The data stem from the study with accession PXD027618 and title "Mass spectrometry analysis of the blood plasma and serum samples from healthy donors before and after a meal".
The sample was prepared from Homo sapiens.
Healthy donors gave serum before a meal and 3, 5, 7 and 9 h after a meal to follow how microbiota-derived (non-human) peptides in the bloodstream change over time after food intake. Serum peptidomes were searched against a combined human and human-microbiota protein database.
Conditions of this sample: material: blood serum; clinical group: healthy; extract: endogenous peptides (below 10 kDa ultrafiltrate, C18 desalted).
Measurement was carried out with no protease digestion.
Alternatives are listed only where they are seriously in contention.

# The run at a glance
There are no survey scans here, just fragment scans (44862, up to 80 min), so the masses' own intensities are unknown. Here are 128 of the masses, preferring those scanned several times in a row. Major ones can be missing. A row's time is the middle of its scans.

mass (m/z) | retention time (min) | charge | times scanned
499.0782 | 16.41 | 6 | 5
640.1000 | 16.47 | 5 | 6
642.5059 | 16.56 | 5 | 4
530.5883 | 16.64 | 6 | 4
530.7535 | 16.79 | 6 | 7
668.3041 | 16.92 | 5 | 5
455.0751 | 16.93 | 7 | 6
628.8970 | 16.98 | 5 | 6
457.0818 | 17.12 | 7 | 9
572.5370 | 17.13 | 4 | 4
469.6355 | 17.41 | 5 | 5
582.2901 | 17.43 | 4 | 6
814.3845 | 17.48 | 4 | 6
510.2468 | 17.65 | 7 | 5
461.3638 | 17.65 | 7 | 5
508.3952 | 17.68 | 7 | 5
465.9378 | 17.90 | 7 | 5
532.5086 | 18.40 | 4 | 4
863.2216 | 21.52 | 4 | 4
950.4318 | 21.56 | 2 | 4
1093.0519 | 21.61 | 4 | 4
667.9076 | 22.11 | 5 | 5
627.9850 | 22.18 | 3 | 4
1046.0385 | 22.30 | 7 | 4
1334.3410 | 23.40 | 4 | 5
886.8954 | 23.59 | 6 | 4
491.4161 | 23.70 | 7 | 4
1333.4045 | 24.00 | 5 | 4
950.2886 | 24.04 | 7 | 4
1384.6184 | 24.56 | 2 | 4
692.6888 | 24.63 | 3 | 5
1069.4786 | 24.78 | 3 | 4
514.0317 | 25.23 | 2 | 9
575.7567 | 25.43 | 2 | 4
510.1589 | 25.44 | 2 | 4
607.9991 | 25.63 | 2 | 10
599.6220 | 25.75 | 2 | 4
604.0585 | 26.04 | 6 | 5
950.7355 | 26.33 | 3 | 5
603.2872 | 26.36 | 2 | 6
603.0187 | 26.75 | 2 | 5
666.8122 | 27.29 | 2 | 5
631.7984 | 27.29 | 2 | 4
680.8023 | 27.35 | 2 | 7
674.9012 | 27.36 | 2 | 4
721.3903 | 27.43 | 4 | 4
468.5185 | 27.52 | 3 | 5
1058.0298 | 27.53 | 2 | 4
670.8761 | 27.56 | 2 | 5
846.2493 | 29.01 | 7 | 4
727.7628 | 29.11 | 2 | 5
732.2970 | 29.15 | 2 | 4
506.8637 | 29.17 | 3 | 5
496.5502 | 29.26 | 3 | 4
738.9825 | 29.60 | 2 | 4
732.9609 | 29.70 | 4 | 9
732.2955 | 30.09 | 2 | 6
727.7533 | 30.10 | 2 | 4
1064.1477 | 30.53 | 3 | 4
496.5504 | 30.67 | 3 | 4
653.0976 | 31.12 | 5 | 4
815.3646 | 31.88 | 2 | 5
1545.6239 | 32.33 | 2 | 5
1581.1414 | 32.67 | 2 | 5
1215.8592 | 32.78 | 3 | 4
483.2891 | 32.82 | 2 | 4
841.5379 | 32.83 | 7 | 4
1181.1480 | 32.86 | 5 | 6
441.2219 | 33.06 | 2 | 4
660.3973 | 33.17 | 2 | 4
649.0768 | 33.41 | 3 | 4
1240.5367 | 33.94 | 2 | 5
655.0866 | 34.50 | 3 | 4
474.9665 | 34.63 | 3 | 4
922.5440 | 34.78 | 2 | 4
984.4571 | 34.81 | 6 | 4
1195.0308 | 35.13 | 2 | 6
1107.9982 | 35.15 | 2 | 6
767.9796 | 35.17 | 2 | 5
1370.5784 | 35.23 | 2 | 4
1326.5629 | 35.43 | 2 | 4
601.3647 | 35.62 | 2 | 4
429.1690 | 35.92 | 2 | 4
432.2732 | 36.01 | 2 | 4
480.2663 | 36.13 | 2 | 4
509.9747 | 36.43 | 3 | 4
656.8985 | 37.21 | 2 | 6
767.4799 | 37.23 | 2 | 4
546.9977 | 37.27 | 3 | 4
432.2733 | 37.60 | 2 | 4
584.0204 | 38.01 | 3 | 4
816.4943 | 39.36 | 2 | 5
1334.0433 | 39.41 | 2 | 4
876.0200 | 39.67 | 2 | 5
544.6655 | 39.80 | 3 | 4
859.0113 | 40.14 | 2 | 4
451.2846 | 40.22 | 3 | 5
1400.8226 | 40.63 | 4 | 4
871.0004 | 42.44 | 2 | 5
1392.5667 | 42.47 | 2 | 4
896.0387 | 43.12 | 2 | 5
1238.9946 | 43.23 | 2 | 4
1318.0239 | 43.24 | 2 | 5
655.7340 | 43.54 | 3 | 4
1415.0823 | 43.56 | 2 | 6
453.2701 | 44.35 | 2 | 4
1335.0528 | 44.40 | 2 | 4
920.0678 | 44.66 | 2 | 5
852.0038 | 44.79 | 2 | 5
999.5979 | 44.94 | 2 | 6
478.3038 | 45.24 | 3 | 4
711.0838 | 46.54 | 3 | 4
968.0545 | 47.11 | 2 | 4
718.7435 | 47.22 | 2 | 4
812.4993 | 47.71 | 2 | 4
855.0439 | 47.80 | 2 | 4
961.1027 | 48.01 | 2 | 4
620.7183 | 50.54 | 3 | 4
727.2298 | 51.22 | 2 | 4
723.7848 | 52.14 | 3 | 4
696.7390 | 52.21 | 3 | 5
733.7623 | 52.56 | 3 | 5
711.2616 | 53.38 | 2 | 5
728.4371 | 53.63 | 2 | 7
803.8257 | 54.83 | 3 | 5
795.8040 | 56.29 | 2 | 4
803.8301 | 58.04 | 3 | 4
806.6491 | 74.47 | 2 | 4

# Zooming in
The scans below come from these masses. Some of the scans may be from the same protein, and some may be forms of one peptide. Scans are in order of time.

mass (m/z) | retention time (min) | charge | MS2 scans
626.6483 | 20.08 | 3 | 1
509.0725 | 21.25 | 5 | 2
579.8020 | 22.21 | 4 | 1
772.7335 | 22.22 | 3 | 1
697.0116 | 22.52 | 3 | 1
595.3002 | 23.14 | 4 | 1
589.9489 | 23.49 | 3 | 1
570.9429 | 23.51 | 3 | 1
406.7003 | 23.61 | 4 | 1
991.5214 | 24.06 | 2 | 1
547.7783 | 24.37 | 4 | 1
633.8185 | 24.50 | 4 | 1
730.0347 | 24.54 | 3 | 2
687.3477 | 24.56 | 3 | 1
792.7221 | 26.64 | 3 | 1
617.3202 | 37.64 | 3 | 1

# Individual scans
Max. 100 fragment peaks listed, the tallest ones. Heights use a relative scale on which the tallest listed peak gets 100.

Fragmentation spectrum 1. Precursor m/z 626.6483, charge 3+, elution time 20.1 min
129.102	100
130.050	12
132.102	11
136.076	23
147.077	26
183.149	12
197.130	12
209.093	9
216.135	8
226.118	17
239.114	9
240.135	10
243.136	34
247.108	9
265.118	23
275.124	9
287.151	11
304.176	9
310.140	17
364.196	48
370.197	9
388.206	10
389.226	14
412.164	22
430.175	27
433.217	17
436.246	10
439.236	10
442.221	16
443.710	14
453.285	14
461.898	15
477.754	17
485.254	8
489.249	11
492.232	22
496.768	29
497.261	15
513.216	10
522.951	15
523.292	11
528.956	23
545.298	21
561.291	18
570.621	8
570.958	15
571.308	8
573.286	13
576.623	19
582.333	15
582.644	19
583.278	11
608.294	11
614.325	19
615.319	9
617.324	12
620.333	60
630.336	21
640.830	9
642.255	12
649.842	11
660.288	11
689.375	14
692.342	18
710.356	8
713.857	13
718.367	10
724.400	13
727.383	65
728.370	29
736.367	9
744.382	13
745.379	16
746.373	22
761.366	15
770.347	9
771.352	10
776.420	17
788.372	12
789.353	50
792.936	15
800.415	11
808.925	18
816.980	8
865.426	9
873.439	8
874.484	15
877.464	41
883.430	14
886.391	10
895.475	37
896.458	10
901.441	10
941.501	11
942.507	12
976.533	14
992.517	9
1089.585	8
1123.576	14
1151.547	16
Best candidate: FRPGDSEPPPAPGAQRAQ
Estimated confidence: 0.90
Close rivals: none
Protein: Zyxin (ZYX, Q15942)
Assigned peaks:
mz,ion
147.077,y1
630.336,y6
727.383,y7
364.196,y7 2+
895.475,y9
992.517,y10
496.768,y10 2+
1089.585,y11
545.298,y11 2+
304.176,b2
573.286,b5
789.353,b7
886.391,b8
443.710,b8 2+
492.232,b9 2+
1151.547,b11
130.050,y1-NH3
485.254,y4-NH3
710.356,y7-NH3
287.151,b2-NH3
771.352,b7-H2O
226.118,int(APG)
Likely also present: EYHTEKLVTSKGDKEL (3+), giving y1 132.102, b3 430.175, y5 561.291, y7 776.420, y8 877.464, b7 901.441, y9 976.533

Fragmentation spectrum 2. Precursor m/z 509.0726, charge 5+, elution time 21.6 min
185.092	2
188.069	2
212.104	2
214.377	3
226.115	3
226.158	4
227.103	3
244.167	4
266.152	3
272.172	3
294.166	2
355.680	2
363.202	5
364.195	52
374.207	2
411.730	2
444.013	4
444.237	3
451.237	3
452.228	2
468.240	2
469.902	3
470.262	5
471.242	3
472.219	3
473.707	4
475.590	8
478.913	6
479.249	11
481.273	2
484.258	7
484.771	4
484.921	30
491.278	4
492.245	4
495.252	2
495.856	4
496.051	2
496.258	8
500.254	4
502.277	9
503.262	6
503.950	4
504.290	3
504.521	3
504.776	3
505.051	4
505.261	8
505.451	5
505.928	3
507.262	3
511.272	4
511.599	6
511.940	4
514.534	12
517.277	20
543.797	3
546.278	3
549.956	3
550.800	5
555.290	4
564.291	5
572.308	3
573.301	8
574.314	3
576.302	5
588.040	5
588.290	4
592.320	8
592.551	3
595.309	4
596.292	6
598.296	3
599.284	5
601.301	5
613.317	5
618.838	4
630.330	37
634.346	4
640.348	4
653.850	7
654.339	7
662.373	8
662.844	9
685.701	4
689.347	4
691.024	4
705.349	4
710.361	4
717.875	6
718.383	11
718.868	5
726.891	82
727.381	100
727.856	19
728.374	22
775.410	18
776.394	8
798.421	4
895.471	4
Compared with scan 1, the neutral mass is about 663.40 Da heavier. The peaks in common include scan 1's y6, y7, y7 2+ and y9. Shifted by that mass, divided by the ion's charge: that scan's b8 2+ to 775.410 (b14 2+ here).
Best candidate: KPKVNPFRPGDSEPPPAPGAQRAQ
Estimated confidence: 0.98
Close rivals: none
Protein: Zyxin (ZYX, Q15942)
Assigned peaks:
mz,ion
374.207,y3
502.277,y4
573.301,y5
630.330,y6
727.381,y7
364.195,y7 2+
798.421,y8
895.471,y9
226.158,b2
618.838,b11 2+
662.373,b12 2+
726.891,b13 2+
484.921,b13 3+
775.410,b14 2+
517.277,b14 3+
484.258,y4-H2O
613.317,y6-NH3
710.361,y7-NH3
355.680,y7-NH3 2+
601.301,y12-NH3 2+
653.850,b12-NH3 2+
717.875,b13-H2O 2+
718.383,b13-NH3 2+
212.104,int(NP)
227.103,int(EP)
363.202,int(PPPA)

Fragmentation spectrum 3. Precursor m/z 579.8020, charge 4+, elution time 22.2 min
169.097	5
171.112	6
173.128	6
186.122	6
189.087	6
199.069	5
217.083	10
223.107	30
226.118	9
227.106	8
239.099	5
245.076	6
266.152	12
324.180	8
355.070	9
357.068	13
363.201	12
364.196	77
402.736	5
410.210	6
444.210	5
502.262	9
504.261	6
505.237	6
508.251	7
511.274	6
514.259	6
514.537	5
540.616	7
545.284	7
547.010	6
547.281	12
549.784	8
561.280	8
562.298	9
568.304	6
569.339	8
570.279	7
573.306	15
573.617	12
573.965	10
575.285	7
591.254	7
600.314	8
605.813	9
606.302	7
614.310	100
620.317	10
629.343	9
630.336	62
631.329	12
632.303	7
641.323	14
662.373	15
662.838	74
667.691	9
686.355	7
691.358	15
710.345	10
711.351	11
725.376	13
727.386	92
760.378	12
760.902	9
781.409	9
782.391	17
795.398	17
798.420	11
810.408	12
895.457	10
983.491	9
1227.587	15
Relative to scan 2, the neutral mass is about 225.15 Da lighter. The peaks in common include that scan's y5, y6, y7, y7 2+, y8 and y9. Moved by the same mass, divided by the ion's charge: that scan's b13 2+ to 614.310 (b11 2+ here), b14 2+ to 662.838 (b12 2+ here).
Best candidate: KVNPFRPGDSEPPPAPGAQRAQ
Estimated confidence: 0.90
Close rivals: none
Protein: Zyxin (ZYX, Q15942)
Assigned peaks:
mz,ion
573.306,y5
630.336,y6
727.386,y7
364.196,y7 2+
798.420,y8
895.457,y9
545.284,y11 2+
549.784,b10 2+
614.310,b11 2+
662.838,b12 2+
711.351,b13 2+
795.398,b15 2+
710.345,y7-NH3
781.409,y8-NH3
363.201,b6-NH3 2+
169.097,int(PA)
189.087,int(SE-CO)
199.069,int(SE-H2O)
217.083,int(SE)
226.118,int(APG)

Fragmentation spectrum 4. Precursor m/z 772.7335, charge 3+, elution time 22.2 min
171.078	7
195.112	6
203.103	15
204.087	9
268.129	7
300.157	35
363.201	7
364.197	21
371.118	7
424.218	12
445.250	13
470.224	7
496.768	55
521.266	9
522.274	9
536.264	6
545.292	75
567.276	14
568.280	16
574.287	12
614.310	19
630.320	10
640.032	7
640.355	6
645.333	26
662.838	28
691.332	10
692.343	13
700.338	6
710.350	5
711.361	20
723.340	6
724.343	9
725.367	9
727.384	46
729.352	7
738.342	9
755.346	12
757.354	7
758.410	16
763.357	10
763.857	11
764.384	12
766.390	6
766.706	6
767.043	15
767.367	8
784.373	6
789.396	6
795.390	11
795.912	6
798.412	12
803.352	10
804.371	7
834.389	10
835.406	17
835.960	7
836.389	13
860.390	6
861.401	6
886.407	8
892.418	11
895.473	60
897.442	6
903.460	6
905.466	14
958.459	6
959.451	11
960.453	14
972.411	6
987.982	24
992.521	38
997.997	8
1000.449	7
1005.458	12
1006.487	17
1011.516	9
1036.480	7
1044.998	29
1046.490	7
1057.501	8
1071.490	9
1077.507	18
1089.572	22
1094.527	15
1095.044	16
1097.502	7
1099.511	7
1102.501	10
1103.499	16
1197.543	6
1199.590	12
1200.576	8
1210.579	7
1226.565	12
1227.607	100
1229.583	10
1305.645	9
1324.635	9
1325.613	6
Same neutral mass as scan 3, in a different charge state and at about the same time. Shared peaks include scan 3's b11 2+, b12 2+, b13 2+, y7, y7 2+, y8, y9 and y11 2+.
Best candidate: KVNPFRPGDSEPPPAPGAQRAQ
Estimated confidence: 0.90
Close rivals: none
Protein: Zyxin (ZYX, Q15942)
Assigned peaks:
mz,ion
630.320,y6
727.384,y7
364.197,y7 2+
798.412,y8
895.473,y9
992.521,y10
496.768,y10 2+
1089.572,y11
545.292,y11 2+
1305.645,y13
987.982,y19 2+
1044.998,y20 2+
1094.527,y21 2+
1227.607,b11
614.310,b11 2+
662.838,b12 2+
711.361,b13 2+
710.350,y7-NH3
1036.480,y20-NH3 2+
363.201,b6-NH3 2+
1210.579,b11-NH3
835.406,b16-NH3 2+
767.043,parent-NH3 3+
195.112,int(PP)

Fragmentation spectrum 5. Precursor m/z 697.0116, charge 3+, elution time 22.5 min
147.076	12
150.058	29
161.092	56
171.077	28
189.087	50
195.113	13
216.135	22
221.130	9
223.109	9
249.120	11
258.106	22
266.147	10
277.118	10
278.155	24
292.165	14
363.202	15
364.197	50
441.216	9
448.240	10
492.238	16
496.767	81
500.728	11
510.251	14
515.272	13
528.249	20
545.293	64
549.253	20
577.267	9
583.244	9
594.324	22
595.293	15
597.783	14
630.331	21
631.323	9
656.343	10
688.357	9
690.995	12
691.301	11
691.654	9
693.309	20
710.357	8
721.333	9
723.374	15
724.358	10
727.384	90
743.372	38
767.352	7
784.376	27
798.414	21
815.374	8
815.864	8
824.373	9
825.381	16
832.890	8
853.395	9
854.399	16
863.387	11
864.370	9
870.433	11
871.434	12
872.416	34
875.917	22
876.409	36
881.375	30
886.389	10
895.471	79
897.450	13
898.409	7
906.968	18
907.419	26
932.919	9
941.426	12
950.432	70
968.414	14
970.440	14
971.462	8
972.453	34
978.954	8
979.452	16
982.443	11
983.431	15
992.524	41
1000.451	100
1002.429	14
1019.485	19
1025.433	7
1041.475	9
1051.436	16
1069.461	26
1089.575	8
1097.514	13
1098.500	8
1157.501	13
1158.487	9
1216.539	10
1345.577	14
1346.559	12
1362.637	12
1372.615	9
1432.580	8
Against scan 1, the neutral mass is about 211.09 Da heavier. Shared peaks include that scan's y6, y7, y7 2+, y9, y10, y10 2+, y11 and y11 2+. Moved by the same mass, divided by the ion's charge: that scan's b2 to 515.272 (b4 here), b5 to 784.376 (b7 here), b7 to 1000.451 (b9 here), b8 2+ to 549.253 (b10 2+ here), b9 2+ to 597.783 (b11 2+ here).
Best candidate: NPFRPGDSEPPPAPGAQRAQ
Estimated confidence: 0.90
Close rivals: none
Protein: Zyxin (ZYX, Q15942)
Assigned peaks:
mz,ion
147.076,y1
630.331,y6
727.384,y7
364.197,y7 2+
798.414,y8
895.471,y9
448.240,y9 2+
992.524,y10
496.767,y10 2+
1089.575,y11
545.293,y11 2+
515.272,b4
784.376,b7
1000.451,b9
500.728,b9 2+
1097.514,b10
549.253,b10 2+
597.783,b11 2+
1362.637,b13
710.357,y7-NH3
595.293,b5-NH3
767.352,b7-NH3
853.395,b8-H2O
982.443,b9-H2O
983.431,b9-NH3
972.453,a9
266.147,int(PPA)
292.165,int(PPP)
363.202,int(PPPA)
Likely also present: STSYNRGDSTFESKSYKM (3+), giving y1 150.058, b2 189.087, y2 278.155, y3 441.216, y4 528.249, y5 656.343, y6 743.372, y7 872.416, b8 881.375, y8 1019.485

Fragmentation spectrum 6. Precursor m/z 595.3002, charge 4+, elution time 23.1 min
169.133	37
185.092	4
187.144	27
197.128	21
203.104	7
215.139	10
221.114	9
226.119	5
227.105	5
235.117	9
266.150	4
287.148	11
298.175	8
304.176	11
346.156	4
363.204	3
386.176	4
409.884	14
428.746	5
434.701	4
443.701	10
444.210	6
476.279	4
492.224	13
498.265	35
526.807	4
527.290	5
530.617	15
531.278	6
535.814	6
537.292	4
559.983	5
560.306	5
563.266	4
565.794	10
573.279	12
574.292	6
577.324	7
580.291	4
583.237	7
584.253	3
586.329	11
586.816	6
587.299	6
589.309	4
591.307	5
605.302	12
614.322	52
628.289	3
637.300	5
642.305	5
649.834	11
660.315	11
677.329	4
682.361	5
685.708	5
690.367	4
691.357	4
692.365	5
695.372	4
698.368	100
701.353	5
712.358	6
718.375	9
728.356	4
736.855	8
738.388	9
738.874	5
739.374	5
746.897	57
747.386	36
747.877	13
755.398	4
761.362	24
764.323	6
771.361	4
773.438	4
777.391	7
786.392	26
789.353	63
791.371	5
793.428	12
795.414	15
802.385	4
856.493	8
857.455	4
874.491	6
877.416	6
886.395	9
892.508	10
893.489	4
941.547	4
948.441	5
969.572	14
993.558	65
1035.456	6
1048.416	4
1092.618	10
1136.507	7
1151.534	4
Against scan 1, this peptide measures about 500.25 Da heavier. Recurring here: that scan's b2, b5, b7, b8, b8 2+, b9 2+ and b11. Shifted by that mass, divided by the ion's charge: scan 1's y7 2+ to 614.322 (y12 2+ here), y10 2+ to 746.897 (y15 2+ here), y11 2+ to 795.414 (y16 2+ here).
Best candidate: FRPGDSEPPPAPGAQRAQMGRVG
Estimated confidence: 0.99
Close rivals: none
Protein: Zyxin (ZYX, Q15942)
Assigned peaks:
mz,ion
718.375,y7
537.292,y10 2+
565.794,y11 2+
614.322,y12 2+
409.884,y12 3+
649.834,y13 2+
698.368,y14 2+
746.897,y15 2+
498.265,y15 3+
795.414,y16 2+
530.617,y16 3+
304.176,b2
573.279,b5
287.148,b5 2+
660.315,b6
789.353,b7
886.395,b8
443.701,b8 2+
492.224,b9 2+
1151.534,b11
701.353,y7-NH3
857.455,y8-NH3
738.388,y15-NH3 2+
221.114,b4-NH3 2+
642.305,b6-H2O
386.176,b7-H2O 2+
434.701,b8-H2O 2+
761.362,a7
226.119,int(APG)
227.105,int(EP)
266.150,int(PPA)
363.204,int(PPPA)
583.237,int(PGDSEP)

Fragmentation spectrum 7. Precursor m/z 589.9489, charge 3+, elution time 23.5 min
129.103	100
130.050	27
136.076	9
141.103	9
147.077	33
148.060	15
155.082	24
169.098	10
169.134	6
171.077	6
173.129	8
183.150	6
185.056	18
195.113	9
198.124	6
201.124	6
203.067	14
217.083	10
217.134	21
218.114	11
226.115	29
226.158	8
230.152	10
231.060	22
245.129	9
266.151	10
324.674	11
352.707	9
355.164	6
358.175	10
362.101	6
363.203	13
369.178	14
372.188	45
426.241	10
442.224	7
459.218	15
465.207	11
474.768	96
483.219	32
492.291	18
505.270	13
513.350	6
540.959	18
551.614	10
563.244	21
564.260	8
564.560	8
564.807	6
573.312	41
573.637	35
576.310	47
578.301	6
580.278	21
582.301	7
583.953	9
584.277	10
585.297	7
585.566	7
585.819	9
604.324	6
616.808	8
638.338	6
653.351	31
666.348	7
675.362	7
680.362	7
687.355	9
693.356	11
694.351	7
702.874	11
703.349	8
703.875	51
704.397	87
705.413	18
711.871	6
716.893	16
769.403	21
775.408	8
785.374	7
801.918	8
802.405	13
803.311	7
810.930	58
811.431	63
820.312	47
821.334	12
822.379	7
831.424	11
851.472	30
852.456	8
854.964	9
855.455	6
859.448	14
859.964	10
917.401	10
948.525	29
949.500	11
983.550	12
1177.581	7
Best candidate: DDMTKNDPFKARVSSG
Estimated confidence: 0.99
Close rivals: none
Protein: Zyxin (ZYX, Q15942)
Assigned peaks:
mz,ion
505.270,y5
576.310,y6
704.397,y7
352.707,y7 2+
851.472,y8
426.241,y8 2+
948.525,y9
474.768,y9 2+
1177.581,y11
653.351,y12 2+
703.875,y13 2+
769.403,y14 2+
231.060,b2
362.101,b3
820.312,b7
203.067,a2
583.953,parent-H2O 3+
584.277,parent-NH3 3+
358.175,int(KND)
459.218,int(TKND)

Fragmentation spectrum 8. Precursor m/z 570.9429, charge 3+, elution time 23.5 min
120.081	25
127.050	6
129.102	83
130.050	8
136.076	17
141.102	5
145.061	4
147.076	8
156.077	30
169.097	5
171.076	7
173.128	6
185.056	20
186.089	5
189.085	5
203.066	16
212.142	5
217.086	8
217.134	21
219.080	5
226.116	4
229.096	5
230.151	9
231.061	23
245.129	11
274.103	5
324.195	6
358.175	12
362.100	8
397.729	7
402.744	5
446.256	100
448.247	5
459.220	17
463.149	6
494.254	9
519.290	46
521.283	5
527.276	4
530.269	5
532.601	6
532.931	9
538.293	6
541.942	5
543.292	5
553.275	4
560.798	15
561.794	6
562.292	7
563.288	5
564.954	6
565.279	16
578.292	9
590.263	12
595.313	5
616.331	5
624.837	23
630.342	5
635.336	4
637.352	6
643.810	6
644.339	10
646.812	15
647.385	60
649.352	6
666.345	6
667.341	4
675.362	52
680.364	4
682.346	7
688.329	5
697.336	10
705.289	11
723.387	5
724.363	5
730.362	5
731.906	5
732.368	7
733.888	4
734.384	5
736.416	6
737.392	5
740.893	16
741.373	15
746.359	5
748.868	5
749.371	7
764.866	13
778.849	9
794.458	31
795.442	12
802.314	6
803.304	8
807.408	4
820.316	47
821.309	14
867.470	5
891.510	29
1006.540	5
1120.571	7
Relative to scan 7, this peptide measures about 57.02 Da lighter. Recurring here: that scan's b2, b3 and b7. Shifted by that mass, divided by the ion's charge: that scan's y5 to 448.247 (y4 here), y6 to 519.290 (y5 here), y7 to 647.385 (y6 here), y7 2+ to 324.195 (y6 2+ here), y8 to 794.458 (y7 here).
Best candidate: DDMTKNDPFKARVSS
Estimated confidence: 0.99
Close rivals: none
Protein: Zyxin (ZYX, Q15942)
Assigned peaks:
mz,ion
448.247,y4
519.290,y5
647.385,y6
324.195,y6 2+
794.458,y7
397.729,y7 2+
891.510,y8
446.256,y8 2+
1006.540,y9
1120.571,y10
560.798,y10 2+
624.837,y11 2+
675.362,y12 2+
740.893,y13 2+
532.601,y14 3+
231.061,b2
362.100,b3
463.149,b4
705.289,b6
820.316,b7
616.331,y11-NH3 2+
732.368,y13-NH3 2+
802.314,b7-H2O
203.066,a2
217.134,int(PF-CO)
230.151,int(TK)
245.129,int(PF)
358.175,int(KND)
459.220,int(TKND)
120.081,Imm-F
532.931,y14 3+ 13C

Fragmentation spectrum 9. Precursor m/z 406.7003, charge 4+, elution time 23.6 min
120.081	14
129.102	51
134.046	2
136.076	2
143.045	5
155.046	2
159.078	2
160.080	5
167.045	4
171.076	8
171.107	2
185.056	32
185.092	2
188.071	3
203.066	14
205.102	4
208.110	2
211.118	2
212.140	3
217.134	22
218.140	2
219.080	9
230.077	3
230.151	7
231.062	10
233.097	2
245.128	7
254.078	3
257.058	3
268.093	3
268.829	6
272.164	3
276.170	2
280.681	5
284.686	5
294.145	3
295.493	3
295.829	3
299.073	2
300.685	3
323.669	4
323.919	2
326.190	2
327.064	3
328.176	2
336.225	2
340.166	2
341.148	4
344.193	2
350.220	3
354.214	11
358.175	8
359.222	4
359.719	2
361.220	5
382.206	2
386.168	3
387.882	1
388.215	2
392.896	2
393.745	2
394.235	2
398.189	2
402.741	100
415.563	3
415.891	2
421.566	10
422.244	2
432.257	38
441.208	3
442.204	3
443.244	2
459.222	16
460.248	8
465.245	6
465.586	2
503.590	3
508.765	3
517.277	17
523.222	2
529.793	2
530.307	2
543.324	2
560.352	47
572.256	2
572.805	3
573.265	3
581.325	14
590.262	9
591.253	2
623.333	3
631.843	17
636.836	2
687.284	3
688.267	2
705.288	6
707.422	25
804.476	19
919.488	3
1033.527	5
Compared with scan 8, the neutral mass is about 87.03 Da lighter. The peaks in common include that scan's b2 and b6. Moved by the same mass, divided by the ion's charge: that scan's y4 to 361.220 (y3 here), y5 to 432.257 (y4 here), y6 to 560.352 (y5 here), y6 2+ to 280.681 (y5 2+ here), y7 to 707.422 (y6 here).
Best candidate: DDMTKNDPFKARVS
Estimated confidence: 0.99
Close rivals: none
Protein: Zyxin (ZYX, Q15942)
Assigned peaks:
mz,ion
361.220,y3
432.257,y4
560.352,y5
280.681,y5 2+
707.422,y6
354.214,y6 2+
804.476,y7
402.741,y7 2+
268.829,y7 3+
919.488,y8
460.248,y8 2+
517.277,y9 2+
581.325,y10 2+
387.882,y10 3+
631.843,y11 2+
421.566,y11 3+
465.245,y12 3+
503.590,y13 3+
231.062,b2
591.253,b5
705.288,b6
344.193,y3-NH3
543.324,y5-NH3
272.164,y5-NH3 2+
508.765,y9-NH3 2+
572.805,y10-NH3 2+
623.333,y11-NH3 2+
687.284,b6-H2O
688.267,b6-NH3
203.066,a2
205.102,int(MT-CO)
212.140,int(TK-H2O)
217.134,int(PF-CO)
230.077,int(ND)
230.151,int(TK)
233.097,int(MT)
245.128,int(PF)
276.170,int(FK)
358.175,int(KND)
459.222,int(TKND)
120.081,Imm-F
388.215,y10 3+ 13C

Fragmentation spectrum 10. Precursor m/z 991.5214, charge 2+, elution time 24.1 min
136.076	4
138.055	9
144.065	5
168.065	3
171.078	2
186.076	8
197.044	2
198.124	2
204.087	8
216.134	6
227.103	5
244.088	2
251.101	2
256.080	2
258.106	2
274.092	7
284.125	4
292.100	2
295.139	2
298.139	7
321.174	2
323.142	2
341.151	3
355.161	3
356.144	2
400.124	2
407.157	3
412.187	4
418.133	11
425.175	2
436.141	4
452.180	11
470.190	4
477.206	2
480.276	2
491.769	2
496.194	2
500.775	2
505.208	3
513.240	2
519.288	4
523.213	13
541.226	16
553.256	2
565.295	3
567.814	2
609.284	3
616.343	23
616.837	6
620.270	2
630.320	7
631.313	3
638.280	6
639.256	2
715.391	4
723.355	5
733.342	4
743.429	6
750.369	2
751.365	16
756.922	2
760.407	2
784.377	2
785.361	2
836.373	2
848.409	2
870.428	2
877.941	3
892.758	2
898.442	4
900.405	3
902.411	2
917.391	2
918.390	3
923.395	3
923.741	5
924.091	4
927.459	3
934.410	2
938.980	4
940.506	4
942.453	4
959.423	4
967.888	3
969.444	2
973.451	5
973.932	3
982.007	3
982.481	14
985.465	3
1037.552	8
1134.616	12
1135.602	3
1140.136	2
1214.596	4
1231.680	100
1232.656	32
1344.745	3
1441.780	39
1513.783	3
Best candidate: EGGPEAPIPPPPQPREKVS
Estimated confidence: 0.99
Close rivals: none
Protein: Zyxin (ZYX, Q15942)
Assigned peaks:
mz,ion
940.506,y8
519.288,y9 2+
1134.616,y10
567.814,y10 2+
1231.680,y11
616.343,y11 2+
1344.745,y12
756.922,y14 2+
244.088,b3
341.151,b4
470.190,b5
541.226,b6
638.280,b7
751.365,b8
848.409,b9
452.180,b5-H2O
523.213,b6-H2O
620.270,b7-H2O
733.342,b8-H2O
927.459,b10-H2O
298.139,int(PEA)
355.161,int(GPEA)

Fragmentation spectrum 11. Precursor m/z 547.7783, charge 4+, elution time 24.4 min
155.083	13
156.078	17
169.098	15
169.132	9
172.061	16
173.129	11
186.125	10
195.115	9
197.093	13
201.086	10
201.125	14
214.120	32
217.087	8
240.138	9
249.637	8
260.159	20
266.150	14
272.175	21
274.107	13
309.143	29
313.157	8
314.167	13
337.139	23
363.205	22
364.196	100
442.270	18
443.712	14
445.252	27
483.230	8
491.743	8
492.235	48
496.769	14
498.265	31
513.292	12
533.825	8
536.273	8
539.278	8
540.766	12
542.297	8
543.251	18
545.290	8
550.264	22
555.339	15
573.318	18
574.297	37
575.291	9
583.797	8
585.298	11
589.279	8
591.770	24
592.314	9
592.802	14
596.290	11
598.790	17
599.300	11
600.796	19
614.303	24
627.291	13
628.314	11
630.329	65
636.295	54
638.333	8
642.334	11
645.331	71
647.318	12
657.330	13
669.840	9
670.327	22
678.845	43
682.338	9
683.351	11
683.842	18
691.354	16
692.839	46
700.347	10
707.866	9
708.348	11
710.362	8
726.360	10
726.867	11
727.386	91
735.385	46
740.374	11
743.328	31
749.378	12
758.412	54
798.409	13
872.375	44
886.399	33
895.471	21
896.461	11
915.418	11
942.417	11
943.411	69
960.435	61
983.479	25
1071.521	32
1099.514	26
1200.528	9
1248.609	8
Against scan 5, the neutral mass is about 99.07 Da heavier. The peaks in common include scan 5's y6, y7, y7 2+, y9, y10 2+ and y11 2+. Moved by the same mass, divided by the ion's charge: scan 5's b9 to 1099.514 (b10 here), b9 2+ to 550.264 (b10 2+ here), b10 2+ to 598.790 (b11 2+ here), b11 2+ to 647.318 (b12 2+ here).
Best candidate: VNPFRPGDSEPPPAPGAQRAQ
Estimated confidence: 0.90
Close rivals: none
Protein: Zyxin (ZYX, Q15942)
Assigned peaks:
mz,ion
573.318,y5
630.329,y6
727.386,y7
364.196,y7 2+
895.471,y9
496.769,y10 2+
545.290,y11 2+
214.120,b2
1099.514,b10
550.264,b10 2+
598.790,b11 2+
647.318,b12 2+
201.086,y2-NH3
710.362,y7-NH3
197.093,b2-NH3
186.125,a2
1071.521,a10
266.150,int(PPA)
363.205,int(PPPA)
670.327,int(PFRPGD)

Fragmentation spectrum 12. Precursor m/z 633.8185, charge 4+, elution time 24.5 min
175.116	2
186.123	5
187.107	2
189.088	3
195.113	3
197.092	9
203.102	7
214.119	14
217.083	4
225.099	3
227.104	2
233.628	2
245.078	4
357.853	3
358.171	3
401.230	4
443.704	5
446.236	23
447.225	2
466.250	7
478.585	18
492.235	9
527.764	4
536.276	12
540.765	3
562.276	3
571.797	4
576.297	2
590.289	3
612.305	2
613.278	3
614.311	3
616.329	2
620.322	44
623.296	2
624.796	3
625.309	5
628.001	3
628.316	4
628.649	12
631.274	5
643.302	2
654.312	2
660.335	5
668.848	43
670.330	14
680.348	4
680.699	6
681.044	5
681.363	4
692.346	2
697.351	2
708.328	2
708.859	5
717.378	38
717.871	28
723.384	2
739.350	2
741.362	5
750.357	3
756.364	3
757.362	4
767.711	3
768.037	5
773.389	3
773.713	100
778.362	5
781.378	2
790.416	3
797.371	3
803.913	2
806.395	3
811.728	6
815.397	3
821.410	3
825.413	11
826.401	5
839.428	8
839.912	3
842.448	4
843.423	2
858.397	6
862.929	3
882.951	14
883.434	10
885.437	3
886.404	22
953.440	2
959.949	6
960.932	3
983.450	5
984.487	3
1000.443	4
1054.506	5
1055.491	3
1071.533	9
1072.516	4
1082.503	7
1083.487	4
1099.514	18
Against scan 11, this peptide measures about 344.16 Da heavier. Shared peaks include that scan's b2 and b10. Shifted by that mass, divided by the ion's charge: scan 11's y7 to 1071.533 (y10 here), y7 2+ to 536.276 (y10 2+ here), y10 2+ to 668.848 (y13 2+ here), y11 2+ to 717.378 (y14 2+ here).
Best candidate: VNPFRPGDSEPPPAPGAQRAQMGR
Estimated confidence: 0.99
Close rivals: none
Protein: Zyxin (ZYX, Q15942)
Assigned peaks:
mz,ion
175.116,y1
562.276,y5
1071.533,y10
536.276,y10 2+
357.853,y10 3+
571.797,y11 2+
620.322,y12 2+
668.848,y13 2+
446.236,y13 3+
717.378,y14 2+
478.585,y14 3+
825.413,y16 2+
959.949,y19 2+
692.346,y20 3+
741.362,y21 3+
773.713,y22 3+
811.728,y23 3+
214.119,b2
883.434,b8
1099.514,b10
767.711,b22 3+
1054.506,y10-NH3
527.764,y10-NH3 2+
660.335,y13-NH3 2+
708.859,y14-NH3 2+
773.389,y15-NH3 2+
197.092,b2-NH3
953.440,b9-NH3
1082.503,b10-NH3
186.123,a2
189.088,int(SE-CO)
195.113,int(PP)
217.083,int(SE)
227.104,int(EP)
401.230,int(PFR)
670.330,int(PFRPGD)

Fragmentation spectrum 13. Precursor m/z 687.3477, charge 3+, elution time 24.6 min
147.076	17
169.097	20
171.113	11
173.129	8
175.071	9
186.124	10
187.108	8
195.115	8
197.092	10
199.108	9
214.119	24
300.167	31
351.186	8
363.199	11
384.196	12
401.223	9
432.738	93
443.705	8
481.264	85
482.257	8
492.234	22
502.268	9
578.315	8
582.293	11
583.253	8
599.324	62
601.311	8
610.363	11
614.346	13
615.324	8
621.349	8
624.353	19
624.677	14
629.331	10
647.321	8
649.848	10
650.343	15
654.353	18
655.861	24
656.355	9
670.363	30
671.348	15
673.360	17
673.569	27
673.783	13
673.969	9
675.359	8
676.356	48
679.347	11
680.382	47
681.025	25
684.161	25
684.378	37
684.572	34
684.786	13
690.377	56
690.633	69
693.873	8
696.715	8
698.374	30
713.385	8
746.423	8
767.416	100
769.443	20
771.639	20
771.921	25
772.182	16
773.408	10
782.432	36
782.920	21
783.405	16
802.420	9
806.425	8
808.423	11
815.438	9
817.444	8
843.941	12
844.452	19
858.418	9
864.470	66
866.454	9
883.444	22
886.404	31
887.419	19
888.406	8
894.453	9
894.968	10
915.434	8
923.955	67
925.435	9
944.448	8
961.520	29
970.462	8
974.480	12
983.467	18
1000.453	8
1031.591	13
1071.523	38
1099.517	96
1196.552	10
Against scan 11, the neutral mass is about 128.06 Da lighter. The peaks in common include that scan's b2, b10 and b12 2+. Moved by the same mass, divided by the ion's charge: that scan's y6 to 502.268 (y5 here), y7 to 599.324 (y6 here), y7 2+ to 300.167 (y6 2+ here), y9 to 767.416 (y8 here), y10 2+ to 432.738 (y9 2+ here).
Best candidate: VNPFRPGDSEPPPAPGAQRA
Estimated confidence: 0.99
Close rivals: none
Protein: Zyxin (ZYX, Q15942)
Assigned peaks:
mz,ion
502.268,y5
599.324,y6
300.167,y6 2+
670.363,y7
767.416,y8
864.470,y9
432.738,y9 2+
961.520,y10
481.264,y10 2+
923.955,y18 2+
214.119,b2
614.346,b5
883.444,b8
970.462,b9
1099.517,b10
1196.552,b11
647.321,b12 2+
582.293,y6-NH3
915.434,y18-NH3 2+
197.092,b2-NH3
186.124,a2
1071.523,a10

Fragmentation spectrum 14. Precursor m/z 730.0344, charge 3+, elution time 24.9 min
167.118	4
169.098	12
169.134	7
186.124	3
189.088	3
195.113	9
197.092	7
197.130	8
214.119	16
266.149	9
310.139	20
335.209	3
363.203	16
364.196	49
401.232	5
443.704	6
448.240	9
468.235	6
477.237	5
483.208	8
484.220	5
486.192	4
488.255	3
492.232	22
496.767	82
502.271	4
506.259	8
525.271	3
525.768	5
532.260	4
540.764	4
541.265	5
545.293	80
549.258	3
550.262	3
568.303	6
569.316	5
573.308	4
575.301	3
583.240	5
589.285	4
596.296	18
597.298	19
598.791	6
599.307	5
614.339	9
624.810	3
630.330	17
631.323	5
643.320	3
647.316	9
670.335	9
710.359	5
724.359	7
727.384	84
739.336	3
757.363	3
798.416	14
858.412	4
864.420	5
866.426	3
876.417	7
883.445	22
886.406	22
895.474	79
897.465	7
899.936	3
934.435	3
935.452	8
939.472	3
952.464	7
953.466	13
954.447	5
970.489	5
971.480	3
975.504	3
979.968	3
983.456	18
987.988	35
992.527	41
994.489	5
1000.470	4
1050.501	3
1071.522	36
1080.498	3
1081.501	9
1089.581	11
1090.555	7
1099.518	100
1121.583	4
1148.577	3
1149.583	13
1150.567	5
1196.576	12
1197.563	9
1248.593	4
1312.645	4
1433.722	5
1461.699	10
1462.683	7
The same neutral mass as scan 11, in a different charge state. Recurring here: scan 11's b12 2+, y5, y6, y7, y7 2+, y9, y10 2+ and y11 2+.
Best candidate: VNPFRPGDSEPPPAPGAQRAQ
Estimated confidence: 0.99
Close rivals: none
Protein: Zyxin (ZYX, Q15942)
Assigned peaks:
mz,ion
502.271,y4
573.308,y5
630.330,y6
727.384,y7
364.196,y7 2+
798.416,y8
895.474,y9
448.240,y9 2+
992.527,y10
496.767,y10 2+
1089.581,y11
545.293,y11 2+
939.472,y18 2+
987.988,y19 2+
214.119,b2
614.339,b5
883.445,b8
970.489,b9
1099.518,b10
550.262,b10 2+
1196.576,b11
598.791,b11 2+
647.316,b12 2+
1461.699,b14
710.359,y7-NH3
975.504,y10-NH3
488.255,y10-NH3 2+
197.092,b2-NH3
866.426,b8-NH3
952.464,b9-H2O
1081.501,b10-H2O
541.265,b10-H2O 2+
186.124,a2
1071.522,a10
1433.722,a14
724.359,parent-NH3 3+
167.118,int(PP-CO)
169.098,int(PA)
195.113,int(PP)
266.149,int(PPA)
363.203,int(PPPA)
401.232,int(PFR)
583.240,int(PGDSEP)
670.335,int(PFRPGD)

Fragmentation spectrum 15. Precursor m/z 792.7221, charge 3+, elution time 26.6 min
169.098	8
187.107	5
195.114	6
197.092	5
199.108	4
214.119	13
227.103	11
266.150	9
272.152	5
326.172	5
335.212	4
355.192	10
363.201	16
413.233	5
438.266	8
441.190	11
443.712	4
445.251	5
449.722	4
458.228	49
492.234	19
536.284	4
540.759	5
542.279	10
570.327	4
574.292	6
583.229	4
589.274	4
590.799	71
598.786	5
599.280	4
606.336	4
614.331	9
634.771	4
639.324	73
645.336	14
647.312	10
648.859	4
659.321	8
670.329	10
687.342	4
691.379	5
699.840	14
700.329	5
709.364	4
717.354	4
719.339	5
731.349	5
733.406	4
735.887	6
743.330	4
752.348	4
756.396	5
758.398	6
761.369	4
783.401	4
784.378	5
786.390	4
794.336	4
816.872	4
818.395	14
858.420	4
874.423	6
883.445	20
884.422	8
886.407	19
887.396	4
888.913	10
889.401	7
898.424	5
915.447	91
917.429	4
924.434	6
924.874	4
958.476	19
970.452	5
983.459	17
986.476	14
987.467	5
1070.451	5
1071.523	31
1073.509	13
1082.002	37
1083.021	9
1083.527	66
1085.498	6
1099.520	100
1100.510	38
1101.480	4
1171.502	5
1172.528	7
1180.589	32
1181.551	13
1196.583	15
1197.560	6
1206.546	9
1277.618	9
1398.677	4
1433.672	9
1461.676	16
Relative to scan 12, this peptide measures about 156.10 Da lighter. The peaks in common include that scan's b2, b8 and b10. Moved by the same mass, divided by the ion's charge: that scan's y10 to 915.447 (y9 here), y10 2+ to 458.228 (y9 2+ here), y12 2+ to 542.279 (y11 2+ here), y13 2+ to 590.799 (y12 2+ here), y14 2+ to 639.324 (y13 2+ here).
Best candidate: VNPFRPGDSEPPPAPGAQRAQMG
Estimated confidence: 0.90
Close rivals: none
Protein: Zyxin (ZYX, Q15942)
Assigned peaks:
mz,ion
761.369,y7
818.395,y8
915.447,y9
458.228,y9 2+
986.476,y10
1083.527,y11
542.279,y11 2+
1180.589,y12
590.799,y12 2+
1277.618,y13
639.324,y13 2+
214.119,b2
614.331,b5
883.445,b8
1099.520,b10
1196.583,b11
598.786,b11 2+
647.312,b12 2+
731.349,b14 2+
898.424,y9-NH3
449.722,y9-NH3 2+
1073.509,y21-NH3 2+
197.092,b2-NH3
1071.523,a10
169.098,int(PA)
195.114,int(PP)
199.108,int(EP-CO)
227.103,int(EP)
266.150,int(PPA)
363.201,int(PPPA)
670.329,int(PFRPGD)

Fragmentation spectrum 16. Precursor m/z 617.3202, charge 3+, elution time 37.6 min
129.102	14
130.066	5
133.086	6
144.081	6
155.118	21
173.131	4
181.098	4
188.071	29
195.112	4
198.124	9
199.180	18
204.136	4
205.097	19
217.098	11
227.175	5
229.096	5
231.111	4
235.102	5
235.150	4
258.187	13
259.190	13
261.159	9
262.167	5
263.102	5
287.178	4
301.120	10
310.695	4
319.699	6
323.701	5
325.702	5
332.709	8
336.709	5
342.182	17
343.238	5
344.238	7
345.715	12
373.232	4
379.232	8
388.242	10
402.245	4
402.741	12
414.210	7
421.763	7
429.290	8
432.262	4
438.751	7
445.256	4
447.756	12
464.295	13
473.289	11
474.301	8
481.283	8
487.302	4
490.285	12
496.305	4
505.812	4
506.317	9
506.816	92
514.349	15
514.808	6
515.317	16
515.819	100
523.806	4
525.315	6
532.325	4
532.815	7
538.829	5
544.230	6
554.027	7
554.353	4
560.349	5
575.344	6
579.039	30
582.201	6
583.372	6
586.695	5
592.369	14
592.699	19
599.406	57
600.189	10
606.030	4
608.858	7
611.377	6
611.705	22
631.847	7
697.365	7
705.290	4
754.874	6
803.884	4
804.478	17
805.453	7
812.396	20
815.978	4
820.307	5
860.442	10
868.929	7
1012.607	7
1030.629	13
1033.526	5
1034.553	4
Against scan 9, this peptide measures about 226.17 Da heavier. Shared peaks include that scan's y4, y5, y7, y7 2+ and y11 2+.
Best candidate: LLDDMTKNDPFKARVS
Estimated confidence: 0.90
Close rivals: none
Protein: Zyxin (ZYX, Q15942)
Assigned peaks:
mz,ion
432.262,y4
560.349,y5
804.478,y7
402.741,y7 2+
1033.526,y9
631.847,y11 2+
697.365,y12 2+
754.874,y13 2+
812.396,y14 2+
868.929,y15 2+
227.175,b2
803.884,y14-NH3 2+
199.180,a2

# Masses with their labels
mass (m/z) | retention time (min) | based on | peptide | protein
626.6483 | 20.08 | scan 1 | FRPGDSEPPPAPGAQRAQ | ZYX
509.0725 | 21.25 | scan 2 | KPKVNPFRPGDSEPPPAPGAQRAQ | ZYX
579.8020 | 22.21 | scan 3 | KVNPFRPGDSEPPPAPGAQRAQ | ZYX
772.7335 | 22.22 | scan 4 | KVNPFRPGDSEPPPAPGAQRAQ | ZYX
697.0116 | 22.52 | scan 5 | NPFRPGDSEPPPAPGAQRAQ | ZYX
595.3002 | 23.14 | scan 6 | FRPGDSEPPPAPGAQRAQMGRVG | ZYX
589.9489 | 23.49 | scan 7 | DDMTKNDPFKARVSSG | ZYX
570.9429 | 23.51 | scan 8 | DDMTKNDPFKARVSS | ZYX
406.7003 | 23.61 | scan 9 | DDMTKNDPFKARVS | ZYX
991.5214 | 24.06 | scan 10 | EGGPEAPIPPPPQPREKVS | ZYX
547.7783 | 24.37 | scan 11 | VNPFRPGDSEPPPAPGAQRAQ | ZYX
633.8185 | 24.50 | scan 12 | VNPFRPGDSEPPPAPGAQRAQMGR | ZYX
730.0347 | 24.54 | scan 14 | VNPFRPGDSEPPPAPGAQRAQ | ZYX
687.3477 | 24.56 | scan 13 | VNPFRPGDSEPPPAPGAQRA | ZYX
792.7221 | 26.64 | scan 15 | VNPFRPGDSEPPPAPGAQRAQMG | ZYX
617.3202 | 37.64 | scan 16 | LLDDMTKNDPFKARVS | ZYX

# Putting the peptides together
- Scans 1, 2, 3, 4, 5, 6, 7, 8, 9, 10, 11, 12, 13, 14, 15 and 16: 14 peptides of Zyxin (ZYX, Q15942). These scans cover residues 33-61, 124-142 and 154-171 of its 572 residues.